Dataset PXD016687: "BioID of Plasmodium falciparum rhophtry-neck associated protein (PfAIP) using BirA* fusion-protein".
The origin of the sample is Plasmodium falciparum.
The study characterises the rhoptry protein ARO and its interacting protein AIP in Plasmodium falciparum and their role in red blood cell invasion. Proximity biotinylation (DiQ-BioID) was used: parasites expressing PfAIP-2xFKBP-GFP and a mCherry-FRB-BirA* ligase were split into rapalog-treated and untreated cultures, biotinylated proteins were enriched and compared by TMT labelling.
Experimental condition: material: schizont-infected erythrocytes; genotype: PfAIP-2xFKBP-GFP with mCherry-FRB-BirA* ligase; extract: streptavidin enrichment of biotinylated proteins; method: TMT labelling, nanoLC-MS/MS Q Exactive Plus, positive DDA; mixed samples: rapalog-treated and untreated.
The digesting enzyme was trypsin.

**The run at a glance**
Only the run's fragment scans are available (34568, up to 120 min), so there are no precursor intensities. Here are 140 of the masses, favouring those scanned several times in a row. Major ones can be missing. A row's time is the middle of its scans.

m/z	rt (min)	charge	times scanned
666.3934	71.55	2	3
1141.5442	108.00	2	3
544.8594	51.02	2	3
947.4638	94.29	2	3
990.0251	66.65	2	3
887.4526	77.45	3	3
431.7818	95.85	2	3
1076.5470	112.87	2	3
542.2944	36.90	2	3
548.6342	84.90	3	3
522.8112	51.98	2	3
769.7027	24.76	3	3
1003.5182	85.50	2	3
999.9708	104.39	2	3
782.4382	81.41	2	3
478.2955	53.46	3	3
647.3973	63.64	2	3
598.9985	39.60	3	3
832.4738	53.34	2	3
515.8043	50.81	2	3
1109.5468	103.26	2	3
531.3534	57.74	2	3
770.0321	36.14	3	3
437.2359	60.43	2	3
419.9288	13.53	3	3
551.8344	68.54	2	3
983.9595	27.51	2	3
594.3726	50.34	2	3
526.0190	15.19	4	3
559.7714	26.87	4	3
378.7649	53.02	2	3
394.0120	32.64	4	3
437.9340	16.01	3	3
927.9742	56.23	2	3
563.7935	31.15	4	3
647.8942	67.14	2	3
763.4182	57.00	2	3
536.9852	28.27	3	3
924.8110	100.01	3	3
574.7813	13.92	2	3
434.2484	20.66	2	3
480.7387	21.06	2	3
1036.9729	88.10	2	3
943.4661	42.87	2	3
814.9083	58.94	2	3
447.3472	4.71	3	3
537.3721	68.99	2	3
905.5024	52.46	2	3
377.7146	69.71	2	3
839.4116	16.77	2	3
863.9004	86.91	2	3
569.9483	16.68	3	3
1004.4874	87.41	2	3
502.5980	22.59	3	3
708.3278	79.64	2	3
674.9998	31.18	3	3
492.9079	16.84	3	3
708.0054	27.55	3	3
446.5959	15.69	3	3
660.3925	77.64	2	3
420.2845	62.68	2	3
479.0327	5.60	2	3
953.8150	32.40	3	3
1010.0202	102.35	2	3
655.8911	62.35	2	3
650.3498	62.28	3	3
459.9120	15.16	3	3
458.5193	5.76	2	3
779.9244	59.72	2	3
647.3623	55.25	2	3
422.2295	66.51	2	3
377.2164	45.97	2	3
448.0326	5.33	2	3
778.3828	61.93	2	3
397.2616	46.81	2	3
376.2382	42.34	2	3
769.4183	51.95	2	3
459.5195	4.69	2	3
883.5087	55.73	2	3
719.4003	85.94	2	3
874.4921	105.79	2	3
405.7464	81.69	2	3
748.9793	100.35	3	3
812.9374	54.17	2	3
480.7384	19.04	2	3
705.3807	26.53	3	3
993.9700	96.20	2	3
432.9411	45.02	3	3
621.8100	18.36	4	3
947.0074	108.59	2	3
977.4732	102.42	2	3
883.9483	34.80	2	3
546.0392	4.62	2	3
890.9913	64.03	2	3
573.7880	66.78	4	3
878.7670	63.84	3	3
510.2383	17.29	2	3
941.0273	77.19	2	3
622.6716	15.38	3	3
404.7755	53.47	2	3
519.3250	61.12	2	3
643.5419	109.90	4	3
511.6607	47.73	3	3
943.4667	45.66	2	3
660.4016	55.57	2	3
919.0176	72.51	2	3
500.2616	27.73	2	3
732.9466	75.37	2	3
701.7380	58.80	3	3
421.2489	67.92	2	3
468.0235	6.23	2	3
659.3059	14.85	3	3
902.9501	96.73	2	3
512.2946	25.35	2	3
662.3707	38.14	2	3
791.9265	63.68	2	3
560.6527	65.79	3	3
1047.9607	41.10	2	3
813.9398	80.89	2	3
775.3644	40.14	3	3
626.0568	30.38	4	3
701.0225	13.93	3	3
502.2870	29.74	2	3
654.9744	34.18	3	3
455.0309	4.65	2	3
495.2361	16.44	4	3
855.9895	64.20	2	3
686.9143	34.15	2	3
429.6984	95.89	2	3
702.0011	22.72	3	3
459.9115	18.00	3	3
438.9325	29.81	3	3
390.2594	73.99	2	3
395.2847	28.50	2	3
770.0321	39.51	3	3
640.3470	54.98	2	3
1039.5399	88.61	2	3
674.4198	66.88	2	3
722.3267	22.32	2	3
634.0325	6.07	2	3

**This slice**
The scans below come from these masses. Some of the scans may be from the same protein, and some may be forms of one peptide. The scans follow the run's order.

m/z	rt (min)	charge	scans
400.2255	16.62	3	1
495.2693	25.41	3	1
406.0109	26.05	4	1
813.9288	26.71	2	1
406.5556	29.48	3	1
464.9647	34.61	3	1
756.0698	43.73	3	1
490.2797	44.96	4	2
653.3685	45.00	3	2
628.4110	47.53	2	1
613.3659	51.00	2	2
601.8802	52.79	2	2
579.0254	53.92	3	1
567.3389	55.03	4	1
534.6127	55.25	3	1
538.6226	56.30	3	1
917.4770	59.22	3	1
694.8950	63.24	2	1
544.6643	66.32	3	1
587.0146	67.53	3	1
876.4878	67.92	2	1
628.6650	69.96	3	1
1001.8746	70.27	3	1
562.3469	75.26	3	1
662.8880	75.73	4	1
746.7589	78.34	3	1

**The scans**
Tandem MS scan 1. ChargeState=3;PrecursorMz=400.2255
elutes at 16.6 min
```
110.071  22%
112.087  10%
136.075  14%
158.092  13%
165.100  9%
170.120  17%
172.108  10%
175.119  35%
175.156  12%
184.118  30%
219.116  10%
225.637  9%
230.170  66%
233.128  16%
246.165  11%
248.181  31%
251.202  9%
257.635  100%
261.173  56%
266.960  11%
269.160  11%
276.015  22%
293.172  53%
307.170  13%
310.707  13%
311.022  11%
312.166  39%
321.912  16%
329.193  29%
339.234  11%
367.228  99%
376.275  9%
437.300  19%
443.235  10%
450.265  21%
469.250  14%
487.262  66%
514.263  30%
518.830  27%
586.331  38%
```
Explained peaks: 175.12 (y(1)), 329.19 (y(3)), 165.10 (y(3)(2+)), 487.26 (y(5)), 586.33 (y(6)), 367.23 (b(1)), 184.12 (b(1)(2+)), 514.26 (b(2)), 257.64 (b(2)(2+)), 307.17 (b(3)(2+)), 158.09 (y(1)-NH3), 312.17 (y(3)-NH3), 469.25 (y(5)-H2O), 450.27 (b(2)-CH4SO), 339.23 (a(1)), 110.07 (imm H), 112.09 (imm R-NH3), 230.17 (tag ion)
Putative IDs:
- (+229.16)-HM(+15.99)VVGTPGR [99%]
Source protein: RNA helicase (Q2PZH3)

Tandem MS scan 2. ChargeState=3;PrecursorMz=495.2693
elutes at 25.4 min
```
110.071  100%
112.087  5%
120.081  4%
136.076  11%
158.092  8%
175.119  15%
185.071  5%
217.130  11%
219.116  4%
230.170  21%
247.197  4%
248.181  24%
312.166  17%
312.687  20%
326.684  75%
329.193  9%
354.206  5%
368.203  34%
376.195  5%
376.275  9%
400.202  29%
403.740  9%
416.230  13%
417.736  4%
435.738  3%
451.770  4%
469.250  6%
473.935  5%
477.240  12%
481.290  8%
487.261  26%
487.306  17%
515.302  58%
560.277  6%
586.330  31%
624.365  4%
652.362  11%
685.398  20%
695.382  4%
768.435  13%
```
Compared with scan 1, this peptide measures about 285.13 Da heavier. Recurring here: that scan's y(1), y(3), y(5) and y(6). Moved by the same mass, divided by the ion's charge: scan 1's b(1) to 652.36 (b(4) here), b(1)(2+) to 326.68 (b(4)(2+) here), b(2)(2+) to 400.20 (b(5)(2+) here).
Explained peaks: 175.12 (y(1)), 329.19 (y(3)), 487.26 (y(5)), 586.33 (y(6)), 685.40 (y(7)), 416.23 (b(2)), 515.30 (b(3)), 652.36 (b(4)), 326.68 (b(4)(2+)), 400.20 (b(5)(2+)), 158.09 (y(1)-NH3), 312.17 (y(3)-NH3), 469.25 (y(5)-H2O), 768.44 (y(8)-CH4SO), 487.31 (a(3)), 624.37 (a(4)), 473.94 (prec-CH4SO(3+)), 110.07 (imm H), 112.09 (imm R-NH3), 230.17 (tag ion)
Putative IDs:
- (+229.16)-Q(+0.98)GVHM(+15.99)VVGTPGR [95%]
Source protein: RNA helicase (Q2PZH3)

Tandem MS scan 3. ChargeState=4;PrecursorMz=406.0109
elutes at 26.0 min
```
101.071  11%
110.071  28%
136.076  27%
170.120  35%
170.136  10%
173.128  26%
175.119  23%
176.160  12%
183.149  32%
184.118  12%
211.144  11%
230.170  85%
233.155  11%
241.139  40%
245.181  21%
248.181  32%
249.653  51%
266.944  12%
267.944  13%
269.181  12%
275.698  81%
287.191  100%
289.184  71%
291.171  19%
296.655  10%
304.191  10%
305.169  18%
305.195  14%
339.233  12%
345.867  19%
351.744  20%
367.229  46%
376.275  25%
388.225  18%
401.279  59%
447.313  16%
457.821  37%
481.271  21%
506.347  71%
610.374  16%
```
Explained peaks: 175.12 (y(1)), 351.74 (y(4)(2+)), 401.28 (y(5)(2+)), 457.82 (y(6)(2+)), 506.35 (y(7)(2+)), 367.23 (b(1)), 184.12 (b(1)(2+)), 481.27 (b(2)), 241.14 (b(2)(2+)), 305.17 (b(3)(2+)), 296.66 (b(3)-NH3(2+)), 339.23 (a(1)), 101.07 (imm Q), 110.07 (imm H), 230.17 (tag ion)
Putative IDs:
- (+229.16)-HNQPIVVK(+229.16)AR as its M+1 isotope [99%]
Source protein: 60S ribosomal protein L27a, putative (PF3D7_0618300, C6KT23)

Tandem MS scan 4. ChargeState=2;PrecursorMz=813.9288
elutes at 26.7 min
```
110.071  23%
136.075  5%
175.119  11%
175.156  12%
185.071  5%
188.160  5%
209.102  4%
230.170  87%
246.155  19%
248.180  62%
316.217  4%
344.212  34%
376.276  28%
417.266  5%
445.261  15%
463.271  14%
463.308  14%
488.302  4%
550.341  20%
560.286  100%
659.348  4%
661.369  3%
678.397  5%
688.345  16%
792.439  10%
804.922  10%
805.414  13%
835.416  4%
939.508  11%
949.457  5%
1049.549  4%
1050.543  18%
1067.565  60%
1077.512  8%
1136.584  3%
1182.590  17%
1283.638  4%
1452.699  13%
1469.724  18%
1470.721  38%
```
Explained peaks: 376.28 (y(1)), 463.31 (y(2)), 550.34 (y(3)), 678.40 (y(4)), 792.44 (y(5)), 939.51 (y(6)), 1067.57 (y(7)), 1182.59 (y(8)), 1283.64 (y(9)), 344.21 (b(1)), 445.26 (b(2)), 560.29 (b(3)), 688.35 (b(4)), 835.42 (b(5)), 949.46 (b(6)), 1077.51 (b(7)), 661.37 (y(4)-NH3), 1049.55 (y(7)-H2O), 1050.54 (y(7)-NH3), 316.22 (a(1)), 417.27 (a(2)), 804.92 (prec-H2O(2+)), 805.41 (prec-NH3(2+)), 230.17 (tag ion)
Putative IDs:
- (+229.16)-NTN(+0.98)QFNQSSK(+229.16) [99%]
Source protein: Dynamin-like protein (dyn, Q9BJC6)

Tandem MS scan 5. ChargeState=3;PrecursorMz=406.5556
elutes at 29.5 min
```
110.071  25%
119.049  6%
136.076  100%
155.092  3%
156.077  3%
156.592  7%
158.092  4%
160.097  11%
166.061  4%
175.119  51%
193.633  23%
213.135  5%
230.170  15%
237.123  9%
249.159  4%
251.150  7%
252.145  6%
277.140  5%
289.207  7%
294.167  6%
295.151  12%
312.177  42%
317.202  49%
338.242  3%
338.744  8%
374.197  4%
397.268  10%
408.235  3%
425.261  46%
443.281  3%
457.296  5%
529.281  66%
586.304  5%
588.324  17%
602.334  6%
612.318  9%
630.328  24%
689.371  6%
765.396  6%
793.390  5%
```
Explained peaks: 175.12 (y(1)), 312.18 (y(2)), 156.59 (y(2)(2+)), 425.26 (y(3)), 213.14 (y(3)(2+)), 588.32 (y(4)), 689.37 (y(5)), 317.20 (b(1)), 529.28 (b(3)), 630.33 (b(4)), 793.39 (b(5)), 158.09 (y(1)-NH3), 294.17 (y(2)-H2O), 295.15 (y(2)-NH3), 408.24 (y(3)-NH3), 612.32 (b(4)-H2O), 289.21 (a(1)), 602.33 (a(4)), 765.40 (a(5)), 251.15 (int(IH)), 110.07 (imm H), 136.08 (imm Y), 230.17 (tag ion)
Putative IDs:
- (+229.16)-SPDTYIHR [99%]
Source protein: RNA helicase (Q2PZH3)

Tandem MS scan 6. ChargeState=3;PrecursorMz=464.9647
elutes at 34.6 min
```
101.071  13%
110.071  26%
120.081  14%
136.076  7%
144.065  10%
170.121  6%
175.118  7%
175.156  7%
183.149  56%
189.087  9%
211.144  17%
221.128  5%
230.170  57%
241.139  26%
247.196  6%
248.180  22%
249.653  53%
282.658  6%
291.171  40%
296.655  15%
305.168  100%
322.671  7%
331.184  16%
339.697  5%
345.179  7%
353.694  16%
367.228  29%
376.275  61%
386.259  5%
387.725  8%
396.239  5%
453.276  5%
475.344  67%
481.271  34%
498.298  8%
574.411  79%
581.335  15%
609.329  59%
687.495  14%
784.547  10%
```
Explained peaks: 376.28 (y(1)), 475.34 (y(2)), 574.41 (y(3)), 687.50 (y(4)), 784.55 (y(5)), 367.23 (b(1)), 481.27 (b(2)), 241.14 (b(2)(2+)), 609.33 (b(3)), 305.17 (b(3)(2+)), 353.69 (b(4)(2+)), 296.66 (b(3)-NH3(2+)), 345.18 (b(4)-NH3(2+)), 453.28 (a(2)), 581.34 (a(3)), 183.15 (int(PI-CO)), 211.14 (int(PI)), 101.07 (imm Q), 110.07 (imm H), 230.17 (tag ion)
Putative IDs:
- (+229.16)-HNQPIVVK(+229.16) [99%]
Source protein: 60S ribosomal protein L27a, putative (PF3D7_0618300, C6KT23)

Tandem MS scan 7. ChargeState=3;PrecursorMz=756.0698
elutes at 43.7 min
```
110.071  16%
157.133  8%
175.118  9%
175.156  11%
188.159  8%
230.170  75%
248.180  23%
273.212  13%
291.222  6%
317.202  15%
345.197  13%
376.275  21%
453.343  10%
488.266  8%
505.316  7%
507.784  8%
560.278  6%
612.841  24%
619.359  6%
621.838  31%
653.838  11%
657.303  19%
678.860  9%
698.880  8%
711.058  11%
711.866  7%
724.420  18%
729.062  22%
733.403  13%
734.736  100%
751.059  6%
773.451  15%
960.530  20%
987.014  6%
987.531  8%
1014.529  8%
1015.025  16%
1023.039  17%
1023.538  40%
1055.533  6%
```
Explained peaks: 376.28 (y(1)), 505.32 (y(2)), 619.36 (y(3)), 733.40 (y(4)), 960.53 (y(6)), 773.45 (y(9)(2+)), 345.20 (b(1)), 653.84 (b(7)(2+)), 657.30 (b(4)-CH4SO), 317.20 (a(1)), 734.74 (prec-CH4SO(3+)), 230.17 (tag ion)
Putative IDs:
- (+229.16)-DM(+15.99)NDK(+229.16)IDNINNEK(+229.16) [99%]
Source protein: Uncharacterized protein (PF3D7_0726400, C0H4P4)

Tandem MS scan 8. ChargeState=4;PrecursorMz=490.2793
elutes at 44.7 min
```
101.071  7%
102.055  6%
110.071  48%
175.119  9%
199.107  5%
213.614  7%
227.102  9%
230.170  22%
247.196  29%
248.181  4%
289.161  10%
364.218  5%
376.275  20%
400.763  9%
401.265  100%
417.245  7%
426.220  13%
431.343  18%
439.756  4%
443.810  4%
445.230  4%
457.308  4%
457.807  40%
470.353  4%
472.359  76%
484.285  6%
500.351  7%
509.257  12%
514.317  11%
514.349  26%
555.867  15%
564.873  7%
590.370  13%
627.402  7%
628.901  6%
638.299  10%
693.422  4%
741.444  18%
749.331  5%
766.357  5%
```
Explained peaks: 175.12 (y(1)), 289.16 (y(2)), 426.22 (y(3)), 213.61 (y(3)(2+)), 401.27 (b(3)(2+)), 457.81 (b(4)(2+)), 514.35 (b(5)(2+)), 564.87 (b(6)(2+)), 628.90 (b(7)(2+)), 693.42 (b(8)(2+)), 509.26 (y(4)-CH4SO), 638.30 (y(5)-CH4SO), 766.36 (y(6)-CH4SO), 555.87 (b(6)-H2O(2+)), 101.07 (imm Q), 102.06 (imm E), 110.07 (imm H), 230.17 (tag ion)
Putative IDs:
- (+229.16)-K(+229.16)VDILTQEM(+15.99)HNR [99%]
Source protein: RNA helicase (Q2PZH3)

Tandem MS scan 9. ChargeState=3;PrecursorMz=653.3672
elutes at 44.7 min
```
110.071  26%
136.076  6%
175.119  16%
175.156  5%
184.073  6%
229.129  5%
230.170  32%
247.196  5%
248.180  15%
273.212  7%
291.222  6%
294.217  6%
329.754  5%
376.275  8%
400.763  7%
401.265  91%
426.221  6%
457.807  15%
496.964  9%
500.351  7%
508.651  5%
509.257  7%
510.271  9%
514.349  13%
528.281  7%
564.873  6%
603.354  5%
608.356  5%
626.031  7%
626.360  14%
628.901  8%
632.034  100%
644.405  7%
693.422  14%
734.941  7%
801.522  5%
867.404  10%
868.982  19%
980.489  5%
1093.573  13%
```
The same neutral mass as scan 8, at another charge and at about the same time. Shared peaks include that scan's b(3)(2+), b(4)(2+), b(5)(2+), b(6)(2+), b(7)(2+), b(8)(2+), y(1) and y(3).
Explained peaks: 175.12 (y(1)), 426.22 (y(3)), 294.22 (b(1)(2+)), 801.52 (b(3)), 401.27 (b(3)(2+)), 457.81 (b(4)(2+)), 514.35 (b(5)(2+)), 564.87 (b(6)(2+)), 628.90 (b(7)(2+)), 693.42 (b(8)(2+)), 509.26 (y(4)-CH4SO), 867.40 (y(7)-CH4SO), 980.49 (y(8)-CH4SO), 1093.57 (y(9)-CH4SO), 632.03 (prec-CH4SO(3+)), 110.07 (imm H), 230.17 (tag ion)
Putative IDs:
- (+229.16)-K(+229.16)VDILTQEM(+15.99)HNR [99%]
Source protein: RNA helicase (Q2PZH3)

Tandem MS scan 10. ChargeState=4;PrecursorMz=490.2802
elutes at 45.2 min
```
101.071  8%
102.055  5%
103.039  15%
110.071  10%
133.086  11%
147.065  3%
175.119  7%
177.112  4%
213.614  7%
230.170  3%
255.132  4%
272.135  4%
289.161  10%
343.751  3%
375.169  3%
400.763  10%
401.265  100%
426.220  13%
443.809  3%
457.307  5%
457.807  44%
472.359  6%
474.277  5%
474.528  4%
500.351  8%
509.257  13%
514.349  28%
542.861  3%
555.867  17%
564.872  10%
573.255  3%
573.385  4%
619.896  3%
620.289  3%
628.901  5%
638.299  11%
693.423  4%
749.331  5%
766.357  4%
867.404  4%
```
Same precursor as scan 8. Shared peaks include scan 8's b(5)(2+), b(6)(2+), b(7)(2+), b(8)(2+), y(1), y(2), y(3) and y(3)(2+).
Explained peaks: 175.12 (y(1)), 289.16 (y(2)), 426.22 (y(3)), 213.61 (y(3)(2+)), 573.26 (y(4)), 343.75 (b(2)(2+)), 401.27 (b(3)(2+)), 457.81 (b(4)(2+)), 514.35 (b(5)(2+)), 564.87 (b(6)(2+)), 628.90 (b(7)(2+)), 693.42 (b(8)(2+)), 272.14 (y(2)-NH3), 509.26 (y(4)-CH4SO), 638.30 (y(5)-CH4SO), 766.36 (y(6)-CH4SO), 867.40 (y(7)-CH4SO), 555.87 (b(6)-H2O(2+)), 619.90 (b(7)-H2O(2+)), 474.28 (prec-CH4SO(4+)), 101.07 (imm Q), 102.06 (imm E), 110.07 (imm H), 230.17 (tag ion), 474.53 (prec-CH4SO(4+)+i)
Putative IDs:
- (+229.16)-K(+229.16)VDILTQEM(+15.99)HNR [99%]
Source protein: RNA helicase (Q2PZH3)

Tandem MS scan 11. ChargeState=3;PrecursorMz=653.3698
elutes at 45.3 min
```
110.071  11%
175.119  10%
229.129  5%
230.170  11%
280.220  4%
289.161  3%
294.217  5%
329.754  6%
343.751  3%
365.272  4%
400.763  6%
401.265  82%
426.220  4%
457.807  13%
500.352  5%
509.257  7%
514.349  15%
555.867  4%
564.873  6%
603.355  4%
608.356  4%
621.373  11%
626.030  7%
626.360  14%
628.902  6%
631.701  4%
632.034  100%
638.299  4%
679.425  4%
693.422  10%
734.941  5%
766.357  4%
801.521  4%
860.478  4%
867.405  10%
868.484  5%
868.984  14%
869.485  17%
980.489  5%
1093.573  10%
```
Same neutral mass as scan 8, in a different charge state. Shared peaks include that scan's b(4)(2+), b(5)(2+), b(6)(2+), b(7)(2+), b(8)(2+), y(1), y(2) and y(3).
Explained peaks: 175.12 (y(1)), 289.16 (y(2)), 426.22 (y(3)), 294.22 (b(1)(2+)), 343.75 (b(2)(2+)), 801.52 (b(3)), 401.27 (b(3)(2+)), 457.81 (b(4)(2+)), 514.35 (b(5)(2+)), 564.87 (b(6)(2+)), 628.90 (b(7)(2+)), 693.42 (b(8)(2+)), 509.26 (y(4)-CH4SO), 638.30 (y(5)-CH4SO), 766.36 (y(6)-CH4SO), 867.41 (y(7)-CH4SO), 980.49 (y(8)-CH4SO), 1093.57 (y(9)-CH4SO), 555.87 (b(6)-H2O(2+)), 632.03 (prec-CH4SO(3+)), 110.07 (imm H), 230.17 (tag ion)
Putative IDs:
- (+229.16)-K(+229.16)VDILTQEM(+15.99)HNR [99%]
Source protein: RNA helicase (Q2PZH3)

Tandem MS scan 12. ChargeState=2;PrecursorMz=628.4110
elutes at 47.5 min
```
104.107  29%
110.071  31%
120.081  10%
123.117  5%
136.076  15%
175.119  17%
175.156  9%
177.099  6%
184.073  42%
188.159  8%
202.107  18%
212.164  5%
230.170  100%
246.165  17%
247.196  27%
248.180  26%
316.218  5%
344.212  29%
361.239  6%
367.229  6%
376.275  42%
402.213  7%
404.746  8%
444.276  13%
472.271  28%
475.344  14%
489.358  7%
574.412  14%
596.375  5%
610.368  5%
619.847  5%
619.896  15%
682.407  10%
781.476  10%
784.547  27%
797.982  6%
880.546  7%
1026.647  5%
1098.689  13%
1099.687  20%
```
Relative to scan 6, this peptide measures about 137.06 Da lighter. Shared peaks include that scan's y(1), y(2), y(3) and y(5). Moved by the same mass: scan 6's b(2) to 344.21 (b(1) here), b(3) to 472.27 (b(2) here).
Explained peaks: 376.28 (y(1)), 475.34 (y(2)), 574.41 (y(3)), 784.55 (y(5)), 344.21 (b(1)), 472.27 (b(2)), 682.41 (b(4)), 781.48 (b(5)), 880.55 (b(6)), 316.22 (a(1)), 444.28 (a(2)), 619.90 (prec-NH3(2+)), 230.17 (tag ion)
Putative IDs:
- (+229.16)-NQPIVVK(+229.16) [98%]
Source protein: 60S ribosomal protein L27a, putative (PF3D7_0618300, C6KT23)

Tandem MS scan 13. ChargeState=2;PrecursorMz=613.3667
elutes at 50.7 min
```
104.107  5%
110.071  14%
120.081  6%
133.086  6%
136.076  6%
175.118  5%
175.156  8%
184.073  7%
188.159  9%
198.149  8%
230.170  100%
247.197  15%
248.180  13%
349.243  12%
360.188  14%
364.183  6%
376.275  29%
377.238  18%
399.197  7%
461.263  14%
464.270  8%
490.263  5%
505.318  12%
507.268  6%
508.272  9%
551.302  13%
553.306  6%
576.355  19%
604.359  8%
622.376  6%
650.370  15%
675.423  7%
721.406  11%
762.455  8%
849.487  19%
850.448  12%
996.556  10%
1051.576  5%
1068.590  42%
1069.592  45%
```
Explained peaks: 376.28 (y(1)), 505.32 (y(2)), 576.36 (y(3)), 675.42 (y(4)), 762.46 (y(5)), 849.49 (y(6)), 377.24 (b(1)), 464.27 (b(2)), 551.30 (b(3)), 650.37 (b(4)), 721.41 (b(5)), 850.45 (b(6)), 349.24 (a(1)), 622.38 (a(4)), 604.36 (prec-H2O(2+)), 120.08 (imm F), 230.17 (tag ion)
Putative IDs:
- (+229.16)-FSSVAEK(+229.16) [99%]
Source protein: 60S ribosomal protein L27a, putative (PF3D7_0618300, C6KT23)

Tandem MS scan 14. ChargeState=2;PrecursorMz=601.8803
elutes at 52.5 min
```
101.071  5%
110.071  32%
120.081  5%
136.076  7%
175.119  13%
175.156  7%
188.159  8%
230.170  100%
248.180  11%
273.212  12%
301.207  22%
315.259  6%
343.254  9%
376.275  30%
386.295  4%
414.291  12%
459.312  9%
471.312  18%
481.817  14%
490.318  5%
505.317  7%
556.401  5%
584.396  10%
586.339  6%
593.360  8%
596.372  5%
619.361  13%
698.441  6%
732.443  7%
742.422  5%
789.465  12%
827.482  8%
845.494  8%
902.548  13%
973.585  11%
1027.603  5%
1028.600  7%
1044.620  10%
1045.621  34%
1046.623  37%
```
Explained peaks: 376.28 (y(1)), 505.32 (y(2)), 619.36 (y(3)), 732.44 (y(4)), 789.47 (y(5)), 902.55 (y(6)), 301.21 (b(1)), 414.29 (b(2)), 471.31 (b(3)), 584.40 (b(4)), 698.44 (b(5)), 827.48 (b(6)), 273.21 (a(1)), 386.30 (a(2)), 556.40 (a(4)), 593.36 (prec-NH3(2+)), 230.17 (tag ion)
Putative IDs:
- (+229.16)-ALGLNEK(+229.16) [99%]
Source protein: RNA helicase (Q2PZH3)

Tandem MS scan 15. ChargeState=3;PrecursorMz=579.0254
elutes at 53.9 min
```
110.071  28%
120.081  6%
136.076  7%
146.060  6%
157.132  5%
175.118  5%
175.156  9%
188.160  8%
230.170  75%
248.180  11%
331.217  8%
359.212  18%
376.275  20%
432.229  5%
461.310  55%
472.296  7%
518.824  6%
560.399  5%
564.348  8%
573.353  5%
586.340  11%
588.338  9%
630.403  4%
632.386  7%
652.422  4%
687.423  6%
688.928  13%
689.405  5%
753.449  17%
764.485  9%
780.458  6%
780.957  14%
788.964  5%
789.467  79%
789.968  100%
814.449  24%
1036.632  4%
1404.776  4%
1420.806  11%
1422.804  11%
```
Explained peaks: 376.28 (y(1)), 461.31 (y(4)(2+)), 1036.63 (y(5)), 518.82 (y(5)(2+)), 632.39 (y(7)(2+)), 688.93 (y(8)(2+)), 359.21 (b(1)), 472.30 (b(2)), 586.34 (b(3)), 814.45 (b(5)), 331.22 (a(1)), 230.17 (tag ion)
Putative IDs:
- (+229.16)-ELNIDTSK(+229.16)K(+229.16) [99%]
Source protein: protein disulfide-isomerase (PF3D7_1134100, Q8II23)

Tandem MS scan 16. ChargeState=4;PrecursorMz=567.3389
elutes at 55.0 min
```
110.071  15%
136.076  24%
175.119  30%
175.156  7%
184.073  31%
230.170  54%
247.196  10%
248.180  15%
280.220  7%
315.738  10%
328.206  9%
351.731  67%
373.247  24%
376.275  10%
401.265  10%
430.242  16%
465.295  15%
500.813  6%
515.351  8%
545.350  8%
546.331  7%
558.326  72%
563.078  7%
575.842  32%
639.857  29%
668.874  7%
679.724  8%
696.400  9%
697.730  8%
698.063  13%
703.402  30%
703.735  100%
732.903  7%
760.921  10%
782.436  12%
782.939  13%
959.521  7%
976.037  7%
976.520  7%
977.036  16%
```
Explained peaks: 175.12 (y(1)), 373.25 (y(4)(2+)), 575.84 (y(7)(2+)), 668.87 (y(9)(2+)), 732.90 (y(10)(2+)), 782.44 (y(11)(2+)), 351.73 (b(2)(2+)), 401.27 (b(3)(2+)), 465.30 (b(4)(2+)), 500.81 (b(5)(2+)), 558.33 (b(6)(2+)), 639.86 (b(7)(2+)), 696.40 (b(8)(2+)), 760.92 (b(9)(2+)), 515.35 (y(2)-NH3), 136.08 (imm Y), 230.17 (tag ion), 782.94 (y(11)(2+)+i)
Putative IDs:
- (+229.16)-K(+229.16)DVQADYIENVK(+229.16)R as its M+1 isotope [99%]
Source protein: Uncharacterized protein (PF3D7_0726400, C0H4P4)

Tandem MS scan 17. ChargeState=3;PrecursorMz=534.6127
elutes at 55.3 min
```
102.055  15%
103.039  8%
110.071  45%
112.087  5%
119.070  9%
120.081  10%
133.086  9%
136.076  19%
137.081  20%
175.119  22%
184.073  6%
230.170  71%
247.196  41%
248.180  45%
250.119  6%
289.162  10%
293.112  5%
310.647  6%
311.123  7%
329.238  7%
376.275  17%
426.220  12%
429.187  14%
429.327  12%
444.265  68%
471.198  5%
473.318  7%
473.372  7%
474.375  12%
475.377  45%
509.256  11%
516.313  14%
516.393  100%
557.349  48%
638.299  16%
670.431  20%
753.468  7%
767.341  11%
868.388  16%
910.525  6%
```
Against scan 11, this peptide measures about 356.27 Da lighter. Recurring here: that scan's y(1), y(2) and y(3).
Explained peaks: 175.12 (y(1)), 289.16 (y(2)), 426.22 (y(3)), 329.24 (b(1)), 444.27 (b(2)), 557.35 (b(3)), 670.43 (b(4)), 509.26 (y(4)-CH4SO), 638.30 (y(5)-CH4SO), 767.34 (y(6)-CH4SO), 868.39 (y(7)-CH4SO), 753.47 (b(5)-H2O), 102.06 (imm E), 110.07 (imm H), 112.09 (imm R-NH3), 230.17 (tag ion)
Putative IDs:
- (+229.16)-VDILTQ(+0.98)EM(+15.99)HNR [55%]
- (+229.16)-VDILTQEM(+15.99)HNR as its M+1 isotope [35%]
The 1 Da shift has two readings: isotope or deamidation.
Source protein: RNA helicase (Q2PZH3)

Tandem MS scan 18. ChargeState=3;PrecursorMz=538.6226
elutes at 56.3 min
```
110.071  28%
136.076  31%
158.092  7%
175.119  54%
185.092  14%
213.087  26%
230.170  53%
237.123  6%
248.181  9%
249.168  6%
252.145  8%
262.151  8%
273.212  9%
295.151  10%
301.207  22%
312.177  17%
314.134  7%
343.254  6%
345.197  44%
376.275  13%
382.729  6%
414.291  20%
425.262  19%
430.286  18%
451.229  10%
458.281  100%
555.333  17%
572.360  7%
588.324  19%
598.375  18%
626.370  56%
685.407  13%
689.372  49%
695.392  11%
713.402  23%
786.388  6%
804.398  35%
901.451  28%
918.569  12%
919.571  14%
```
Against scan 5, the neutral mass is about 396.20 Da heavier. The peaks in common include that scan's y(1), y(2), y(3), y(4) and y(5). Shifted by that mass: scan 5's b(1) to 713.40 (b(5) here).
Explained peaks: 175.12 (y(1)), 312.18 (y(2)), 425.26 (y(3)), 588.32 (y(4)), 689.37 (y(5)), 804.40 (y(6)), 901.45 (y(7)), 451.23 (y(7)(2+)), 345.20 (b(1)), 458.28 (b(2)), 555.33 (b(3)), 626.37 (b(4)), 713.40 (b(5)), 158.09 (y(1)-NH3), 295.15 (y(2)-NH3), 786.39 (y(6)-H2O), 695.39 (b(5)-H2O), 430.29 (a(2)), 598.38 (a(4)), 685.41 (a(5)), 185.09 (int(SP)), 213.09 (int(PD)), 314.13 (int(PDT)), 110.07 (imm H), 136.08 (imm Y), 230.17 (tag ion)
Putative IDs:
- (+229.16)-DLPASPDTYIHR [99%]
Source protein: RNA helicase (Q2PZH3)

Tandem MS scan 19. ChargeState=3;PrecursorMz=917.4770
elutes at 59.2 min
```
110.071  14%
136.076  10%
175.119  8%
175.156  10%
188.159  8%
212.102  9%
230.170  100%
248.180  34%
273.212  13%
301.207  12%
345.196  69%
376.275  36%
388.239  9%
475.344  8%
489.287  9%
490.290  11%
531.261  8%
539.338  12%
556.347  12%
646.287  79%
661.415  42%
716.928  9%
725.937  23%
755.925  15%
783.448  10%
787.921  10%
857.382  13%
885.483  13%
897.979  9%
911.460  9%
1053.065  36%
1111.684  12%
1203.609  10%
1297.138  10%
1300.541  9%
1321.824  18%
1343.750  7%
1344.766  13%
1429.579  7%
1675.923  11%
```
Explained peaks: 376.28 (y(1)), 539.34 (y(2)), 1111.68 (y(5)), 556.35 (y(5)(2+)), 1321.82 (y(7)), 661.42 (y(7)(2+)), 725.94 (y(8)(2+)), 783.45 (y(9)(2+)), 897.98 (y(11)(2+)), 1053.07 (y(14)(2+)), 1203.61 (y(17)(2+)), 345.20 (b(1)), 531.26 (b(3)), 646.29 (b(4)), 857.38 (b(6)), 1300.54 (b(10)), 1429.58 (b(11)), 716.93 (y(8)-H2O(2+)), 911.46 (prec-H2O(3+)), 212.10 (int(PN)), 136.08 (imm Y), 230.17 (tag ion)
Putative IDs:
- (+229.16)-N(+0.98)GEDPNVNDDEPLTNK(+229.16)YK(+229.16) [99%]
Source protein: Uncharacterized protein (PF3D7_1227600, Q8I5E2)

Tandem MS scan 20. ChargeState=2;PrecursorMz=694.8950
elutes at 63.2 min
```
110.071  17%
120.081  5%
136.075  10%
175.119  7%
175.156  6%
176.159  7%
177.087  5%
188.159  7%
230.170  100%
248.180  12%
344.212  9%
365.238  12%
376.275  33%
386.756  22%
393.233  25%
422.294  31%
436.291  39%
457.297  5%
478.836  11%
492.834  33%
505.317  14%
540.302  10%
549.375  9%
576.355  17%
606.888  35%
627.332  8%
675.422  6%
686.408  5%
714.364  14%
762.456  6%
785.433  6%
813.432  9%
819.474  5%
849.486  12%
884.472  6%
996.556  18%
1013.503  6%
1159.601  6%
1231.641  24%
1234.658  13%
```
Against scan 13, this peptide measures about 163.06 Da heavier. Shared peaks include that scan's y(1), y(2), y(3), y(4), y(5) and y(6). Shifted by that mass: scan 13's b(1) to 540.30 (b(2) here), b(2) to 627.33 (b(3) here), b(3) to 714.36 (b(4) here), b(4) to 813.43 (b(5) here), b(5) to 884.47 (b(6) here).
Explained peaks: 376.28 (y(1)), 505.32 (y(2)), 576.36 (y(3)), 675.42 (y(4)), 762.46 (y(5)), 849.49 (y(6)), 996.56 (y(7)), 393.23 (b(1)), 540.30 (b(2)), 627.33 (b(3)), 714.36 (b(4)), 813.43 (b(5)), 884.47 (b(6)), 1013.50 (b(7)), 365.24 (a(1)), 785.43 (a(5)), 120.08 (imm F), 136.08 (imm Y), 230.17 (tag ion)
Putative IDs:
- (+229.16)-YFSSVAEK(+229.16) [99%]
Source protein: 60S ribosomal protein L27a, putative (PF3D7_0618300, C6KT23)

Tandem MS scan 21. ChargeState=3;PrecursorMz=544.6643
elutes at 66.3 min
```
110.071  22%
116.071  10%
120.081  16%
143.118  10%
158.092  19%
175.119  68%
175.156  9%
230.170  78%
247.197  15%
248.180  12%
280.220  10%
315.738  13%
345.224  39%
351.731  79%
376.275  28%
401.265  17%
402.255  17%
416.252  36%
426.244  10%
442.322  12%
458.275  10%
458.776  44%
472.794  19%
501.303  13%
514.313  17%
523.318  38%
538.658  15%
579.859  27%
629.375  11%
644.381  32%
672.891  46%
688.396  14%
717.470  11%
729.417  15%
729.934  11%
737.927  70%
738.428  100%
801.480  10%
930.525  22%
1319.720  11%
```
Explained peaks: 175.12 (y(1)), 345.22 (y(3)), 688.40 (y(6)), 801.48 (y(7)), 930.53 (y(8)), 351.73 (b(2)(2+)), 416.25 (b(3)(2+)), 472.79 (b(4)(2+)), 523.32 (b(5)(2+)), 579.86 (b(6)(2+)), 644.38 (b(7)(2+)), 672.89 (b(8)(2+)), 158.09 (y(1)-NH3), 514.31 (b(5)-H2O(2+)), 538.66 (prec-H2O(3+)), 230.17 (tag ion)
Putative IDs:
- (+229.16)-K(+229.16)DELTLEGIR [99%]
Source protein: RNA helicase (Q2PZH3)

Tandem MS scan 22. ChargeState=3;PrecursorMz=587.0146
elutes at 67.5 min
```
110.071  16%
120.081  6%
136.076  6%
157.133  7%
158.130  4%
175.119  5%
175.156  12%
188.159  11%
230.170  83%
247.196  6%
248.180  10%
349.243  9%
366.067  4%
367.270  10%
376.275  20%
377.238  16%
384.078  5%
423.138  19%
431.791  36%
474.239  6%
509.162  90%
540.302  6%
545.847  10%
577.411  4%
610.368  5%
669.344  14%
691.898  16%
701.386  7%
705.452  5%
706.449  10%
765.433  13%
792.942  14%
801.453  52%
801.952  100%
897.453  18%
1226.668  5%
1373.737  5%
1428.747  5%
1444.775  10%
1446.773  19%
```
Explained peaks: 376.28 (y(1)), 367.27 (y(2)(2+)), 431.79 (y(3)(2+)), 545.85 (y(5)(2+)), 610.37 (y(6)(2+)), 691.90 (y(7)(2+)), 377.24 (b(1)), 540.30 (b(2)), 669.34 (b(3)), 897.45 (b(5)), 349.24 (a(1)), 120.08 (imm F), 136.08 (imm Y), 230.17 (tag ion)
Putative IDs:
- (+229.16)-FYEIDEK(+229.16)K(+229.16) [99%]
Source protein: Uncharacterized protein (PF3D7_1227600, Q8I5E2)

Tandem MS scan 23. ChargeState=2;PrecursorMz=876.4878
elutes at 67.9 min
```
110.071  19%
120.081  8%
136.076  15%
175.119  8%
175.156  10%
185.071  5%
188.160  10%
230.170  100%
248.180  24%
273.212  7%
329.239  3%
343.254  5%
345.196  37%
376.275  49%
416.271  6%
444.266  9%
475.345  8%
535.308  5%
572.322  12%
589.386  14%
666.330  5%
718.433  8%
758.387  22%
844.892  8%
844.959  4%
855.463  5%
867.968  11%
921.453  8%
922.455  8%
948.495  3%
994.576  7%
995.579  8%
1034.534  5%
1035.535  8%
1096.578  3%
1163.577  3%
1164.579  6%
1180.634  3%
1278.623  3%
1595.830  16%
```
Explained peaks: 376.28 (y(1)), 475.35 (y(2)), 589.39 (y(3)), 718.43 (y(4)), 994.58 (y(6)), 1180.63 (y(8)), 345.20 (b(1)), 444.27 (b(2)), 572.32 (b(3)), 758.39 (b(5)), 921.45 (b(6)), 1034.53 (b(7)), 1163.58 (b(8)), 416.27 (a(2)), 867.97 (prec-NH3(2+)), 136.08 (imm Y), 230.17 (tag ion), 922.46 (b(6)+i), 995.58 (y(6)+i)
Putative IDs:
- (+229.16)-DVQADYIENVK(+229.16) [99%]
Source protein: Uncharacterized protein (PF3D7_0726400, C0H4P4)

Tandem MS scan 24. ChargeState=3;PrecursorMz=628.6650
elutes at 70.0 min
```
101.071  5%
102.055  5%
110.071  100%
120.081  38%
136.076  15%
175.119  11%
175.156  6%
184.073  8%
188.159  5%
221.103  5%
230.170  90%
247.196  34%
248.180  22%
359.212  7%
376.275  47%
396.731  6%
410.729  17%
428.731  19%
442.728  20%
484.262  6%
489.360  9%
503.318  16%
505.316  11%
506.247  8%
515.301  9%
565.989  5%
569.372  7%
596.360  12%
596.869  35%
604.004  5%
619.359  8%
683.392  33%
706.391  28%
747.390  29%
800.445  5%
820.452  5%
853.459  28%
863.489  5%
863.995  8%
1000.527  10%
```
Explained peaks: 376.28 (y(1)), 505.32 (y(2)), 619.36 (y(3)), 706.39 (y(4)), 853.46 (y(5)), 1000.53 (y(6)), 359.21 (b(1)), 506.25 (b(2)), 747.39 (b(4)), 442.73 (b(5)(2+)), 683.39 (b(4)-CH4SO), 820.45 (b(5)-CH4SO), 101.07 (imm Q), 102.06 (imm E), 110.07 (imm H), 120.08 (imm F), 230.17 (tag ion)
Putative IDs:
- (+229.16)-EM(+15.99)LQHFFSNEK(+229.16) [99%]
Source protein: Uncharacterized protein (PF3D7_0726400, C0H4P4)

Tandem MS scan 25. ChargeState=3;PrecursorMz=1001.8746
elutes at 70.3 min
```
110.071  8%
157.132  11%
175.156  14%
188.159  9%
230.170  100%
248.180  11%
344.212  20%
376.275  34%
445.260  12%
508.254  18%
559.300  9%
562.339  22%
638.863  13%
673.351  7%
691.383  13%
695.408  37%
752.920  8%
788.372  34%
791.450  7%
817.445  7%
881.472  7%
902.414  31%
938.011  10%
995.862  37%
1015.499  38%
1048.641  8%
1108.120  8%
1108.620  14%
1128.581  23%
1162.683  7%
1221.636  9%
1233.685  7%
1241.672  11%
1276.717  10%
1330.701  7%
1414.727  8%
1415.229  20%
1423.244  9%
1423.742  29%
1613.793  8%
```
Explained peaks: 376.28 (y(1)), 562.34 (y(3)), 691.38 (y(4)), 1048.64 (y(5)), 1162.68 (y(6)), 1276.72 (y(7)), 638.86 (y(7)(2+)), 695.41 (y(8)(2+)), 752.92 (y(9)(2+)), 817.45 (y(10)(2+)), 881.47 (y(11)(2+)), 938.01 (y(12)(2+)), 1108.12 (y(15)(2+)), 344.21 (b(1)), 445.26 (b(2)), 559.30 (b(3)), 673.35 (b(4)), 788.37 (b(5)), 902.41 (b(6)), 1015.50 (b(7)), 1128.58 (b(8)), 1241.67 (b(9)), 1613.79 (b(12)), 995.86 (prec-NH3(3+)), 230.17 (tag ion), 1108.62 (y(15)(2+)+i)
Putative IDs:
- (+229.16)-NTNNDNLILQEDINNK(+229.16)EGEK(+229.16) as its M+1 isotope [99%]
Source protein: Uncharacterized protein (PF3D7_0726400, C0H4P4)

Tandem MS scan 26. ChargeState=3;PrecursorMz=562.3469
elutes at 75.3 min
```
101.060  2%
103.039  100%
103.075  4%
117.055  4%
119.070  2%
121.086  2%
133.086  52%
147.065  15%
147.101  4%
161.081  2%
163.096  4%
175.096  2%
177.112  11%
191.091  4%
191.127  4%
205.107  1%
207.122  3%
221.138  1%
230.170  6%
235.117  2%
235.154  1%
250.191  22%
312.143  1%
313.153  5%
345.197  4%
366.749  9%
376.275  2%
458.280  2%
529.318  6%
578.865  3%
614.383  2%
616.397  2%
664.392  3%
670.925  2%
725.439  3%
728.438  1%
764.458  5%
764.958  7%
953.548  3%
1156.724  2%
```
Explained peaks: 376.28 (y(1)), 366.75 (y(4)(2+)), 1156.72 (y(8)), 578.87 (y(8)(2+)), 614.38 (y(9)(2+)), 670.93 (y(10)(2+)), 345.20 (b(1)), 458.28 (b(2)), 529.32 (b(3)), 725.44 (b(5)), 953.55 (b(7)), 616.40 (y(3)-NH3), 230.17 (tag ion)
Putative IDs:
- (+229.16)-DIAPVIDVTRK(+229.16) [90%]
Source protein: 60S ribosomal protein L27a, putative (PF3D7_0618300, C6KT23)

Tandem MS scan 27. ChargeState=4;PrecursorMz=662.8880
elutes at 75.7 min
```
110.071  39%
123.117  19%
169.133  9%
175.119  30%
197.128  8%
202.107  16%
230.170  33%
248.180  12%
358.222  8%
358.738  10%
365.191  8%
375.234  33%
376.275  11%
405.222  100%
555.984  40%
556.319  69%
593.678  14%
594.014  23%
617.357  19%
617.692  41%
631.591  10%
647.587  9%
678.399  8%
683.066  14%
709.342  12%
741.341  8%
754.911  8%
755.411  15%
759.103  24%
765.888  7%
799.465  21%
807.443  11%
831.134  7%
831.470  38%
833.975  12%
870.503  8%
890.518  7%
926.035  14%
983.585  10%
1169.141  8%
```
Explained peaks: 175.12 (y(1)), 375.23 (y(3)), 799.47 (y(7)), 870.50 (y(8)), 983.59 (y(9)), 358.74 (b(2)(2+)), 555.98 (b(8)(3+)), 593.68 (b(9)(3+)), 617.36 (b(10)(3+)), 230.17 (tag ion), 556.32 (b(8)(3+)+i), 594.01 (b(9)(3+)+i), 617.69 (b(10)(3+)+i)
Putative IDs:
- (+229.16)-K(+229.16)EFSENK(+229.16)DIAPVIDVTR [90%]
Source protein: 60S ribosomal protein L27a, putative (PF3D7_0618300, C6KT23)

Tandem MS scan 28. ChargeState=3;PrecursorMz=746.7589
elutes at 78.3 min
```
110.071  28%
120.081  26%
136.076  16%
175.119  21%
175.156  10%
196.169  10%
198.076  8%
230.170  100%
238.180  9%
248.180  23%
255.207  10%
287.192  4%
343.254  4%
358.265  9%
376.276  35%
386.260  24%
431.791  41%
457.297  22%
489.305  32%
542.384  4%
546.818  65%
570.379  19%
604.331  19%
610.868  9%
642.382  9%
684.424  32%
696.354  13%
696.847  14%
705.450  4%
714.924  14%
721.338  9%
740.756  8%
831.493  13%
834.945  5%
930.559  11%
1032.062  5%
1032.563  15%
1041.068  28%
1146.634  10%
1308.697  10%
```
Explained peaks: 376.28 (y(1)), 431.79 (y(3)(2+)), 489.31 (y(4)(2+)), 546.82 (y(5)(2+)), 604.33 (y(6)(2+)), 1308.70 (y(7)), 834.95 (y(10)(2+)), 287.19 (b(1)), 386.26 (b(2)), 457.30 (b(3)), 570.38 (b(4)), 684.42 (b(5)), 831.49 (b(6)), 930.56 (b(7)), 1146.63 (b(9)), 358.27 (a(2)), 542.38 (a(4)), 740.76 (prec-H2O(3+)), 120.08 (imm F), 230.17 (tag ion)
Putative IDs:
- (+229.16)-GVAINFVTN(+0.98)DDK(+229.16)EK(+229.16) [99%]
Source protein: RNA helicase (Q2PZH3)

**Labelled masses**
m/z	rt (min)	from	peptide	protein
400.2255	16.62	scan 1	(+229.16)-HM(+15.99)VVGTPGR	RNA helicase (Q2PZH3)
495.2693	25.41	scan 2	(+229.16)-Q(+0.98)GVHM(+15.99)VVGTPGR	RNA helicase (Q2PZH3)
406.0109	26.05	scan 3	(+229.16)-HNQPIVVK(+229.16)AR as its M+1 isotope	60S ribosomal protein L27a, putative (C6KT23)
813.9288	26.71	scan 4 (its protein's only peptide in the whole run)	(+229.16)-NTN(+0.98)QFNQSSK(+229.16)	dyn (rests on one peptide)
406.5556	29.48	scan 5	(+229.16)-SPDTYIHR	RNA helicase (Q2PZH3)
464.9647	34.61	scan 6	(+229.16)-HNQPIVVK(+229.16)	60S ribosomal protein L27a, putative (C6KT23)
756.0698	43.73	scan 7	(+229.16)-DM(+15.99)NDK(+229.16)IDNINNEK(+229.16)	Uncharacterized protein (C0H4P4)
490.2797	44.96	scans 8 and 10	(+229.16)-K(+229.16)VDILTQEM(+15.99)HNR	RNA helicase (Q2PZH3)
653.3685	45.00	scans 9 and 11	(+229.16)-K(+229.16)VDILTQEM(+15.99)HNR	RNA helicase (Q2PZH3)
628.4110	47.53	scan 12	(+229.16)-NQPIVVK(+229.16)	60S ribosomal protein L27a, putative (C6KT23)
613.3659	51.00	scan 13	(+229.16)-FSSVAEK(+229.16)	60S ribosomal protein L27a, putative (C6KT23)
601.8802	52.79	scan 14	(+229.16)-ALGLNEK(+229.16)	RNA helicase (Q2PZH3)
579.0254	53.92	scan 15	(+229.16)-ELNIDTSK(+229.16)K(+229.16)	protein disulfide-isomerase (Q8II23)
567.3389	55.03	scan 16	(+229.16)-K(+229.16)DVQADYIENVK(+229.16)R as its M+1 isotope	Uncharacterized protein (C0H4P4)
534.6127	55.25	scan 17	(+229.16)-VDILTQ(+0.98)EM(+15.99)HNR (uncertain)	RNA helicase (Q2PZH3)
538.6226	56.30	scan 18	(+229.16)-DLPASPDTYIHR	RNA helicase (Q2PZH3)
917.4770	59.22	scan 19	(+229.16)-N(+0.98)GEDPNVNDDEPLTNK(+229.16)YK(+229.16)	Uncharacterized protein (Q8I5E2)
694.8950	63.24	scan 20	(+229.16)-YFSSVAEK(+229.16)	60S ribosomal protein L27a, putative (C6KT23)
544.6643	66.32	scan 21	(+229.16)-K(+229.16)DELTLEGIR	RNA helicase (Q2PZH3)
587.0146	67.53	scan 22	(+229.16)-FYEIDEK(+229.16)K(+229.16)	Uncharacterized protein (Q8I5E2)
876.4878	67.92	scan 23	(+229.16)-DVQADYIENVK(+229.16)	Uncharacterized protein (C0H4P4)
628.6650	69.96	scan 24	(+229.16)-EM(+15.99)LQHFFSNEK(+229.16)	Uncharacterized protein (C0H4P4)
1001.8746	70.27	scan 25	(+229.16)-NTNNDNLILQEDINNK(+229.16)EGEK(+229.16) as its M+1 isotope	Uncharacterized protein (C0H4P4)
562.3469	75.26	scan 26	(+229.16)-DIAPVIDVTRK(+229.16)	60S ribosomal protein L27a, putative (C6KT23)
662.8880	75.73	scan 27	(+229.16)-K(+229.16)EFSENK(+229.16)DIAPVIDVTR	60S ribosomal protein L27a, putative (C6KT23)
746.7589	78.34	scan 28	(+229.16)-GVAINFVTN(+0.98)DDK(+229.16)EK(+229.16)	RNA helicase (Q2PZH3)

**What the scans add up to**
- Scans 1, 2, 5, 8, 9, 10, 11, 14, 17, 18, 21 and 28: 9 peptides of RNA helicase (Q2PZH3). These scans cover residues 27-33, 140-151, 228-237, 274-285, 338-349 and 360-373 of its 398 residues.
- Scans 3, 6, 12, 13, 20, 26 and 27: 7 peptides of 60S ribosomal protein L27a, putative (PF3D7_0618300, C6KT23). These scans cover residues 88-105 and 118-135 of its 148 residues.
- Scans 7, 16, 23, 24 and 25: 5 peptides of Uncharacterized protein (PF3D7_0726400, C0H4P4). These scans cover residues 3064-3074, 4386-4398, 4425-4437 and 4456-4475 of its 4944 residues.
- Scans 19 and 22: 2 peptides of Uncharacterized protein (PF3D7_1227600, Q8I5E2). These scans cover residues 162-179 and 994-1001 of its 1115 residues.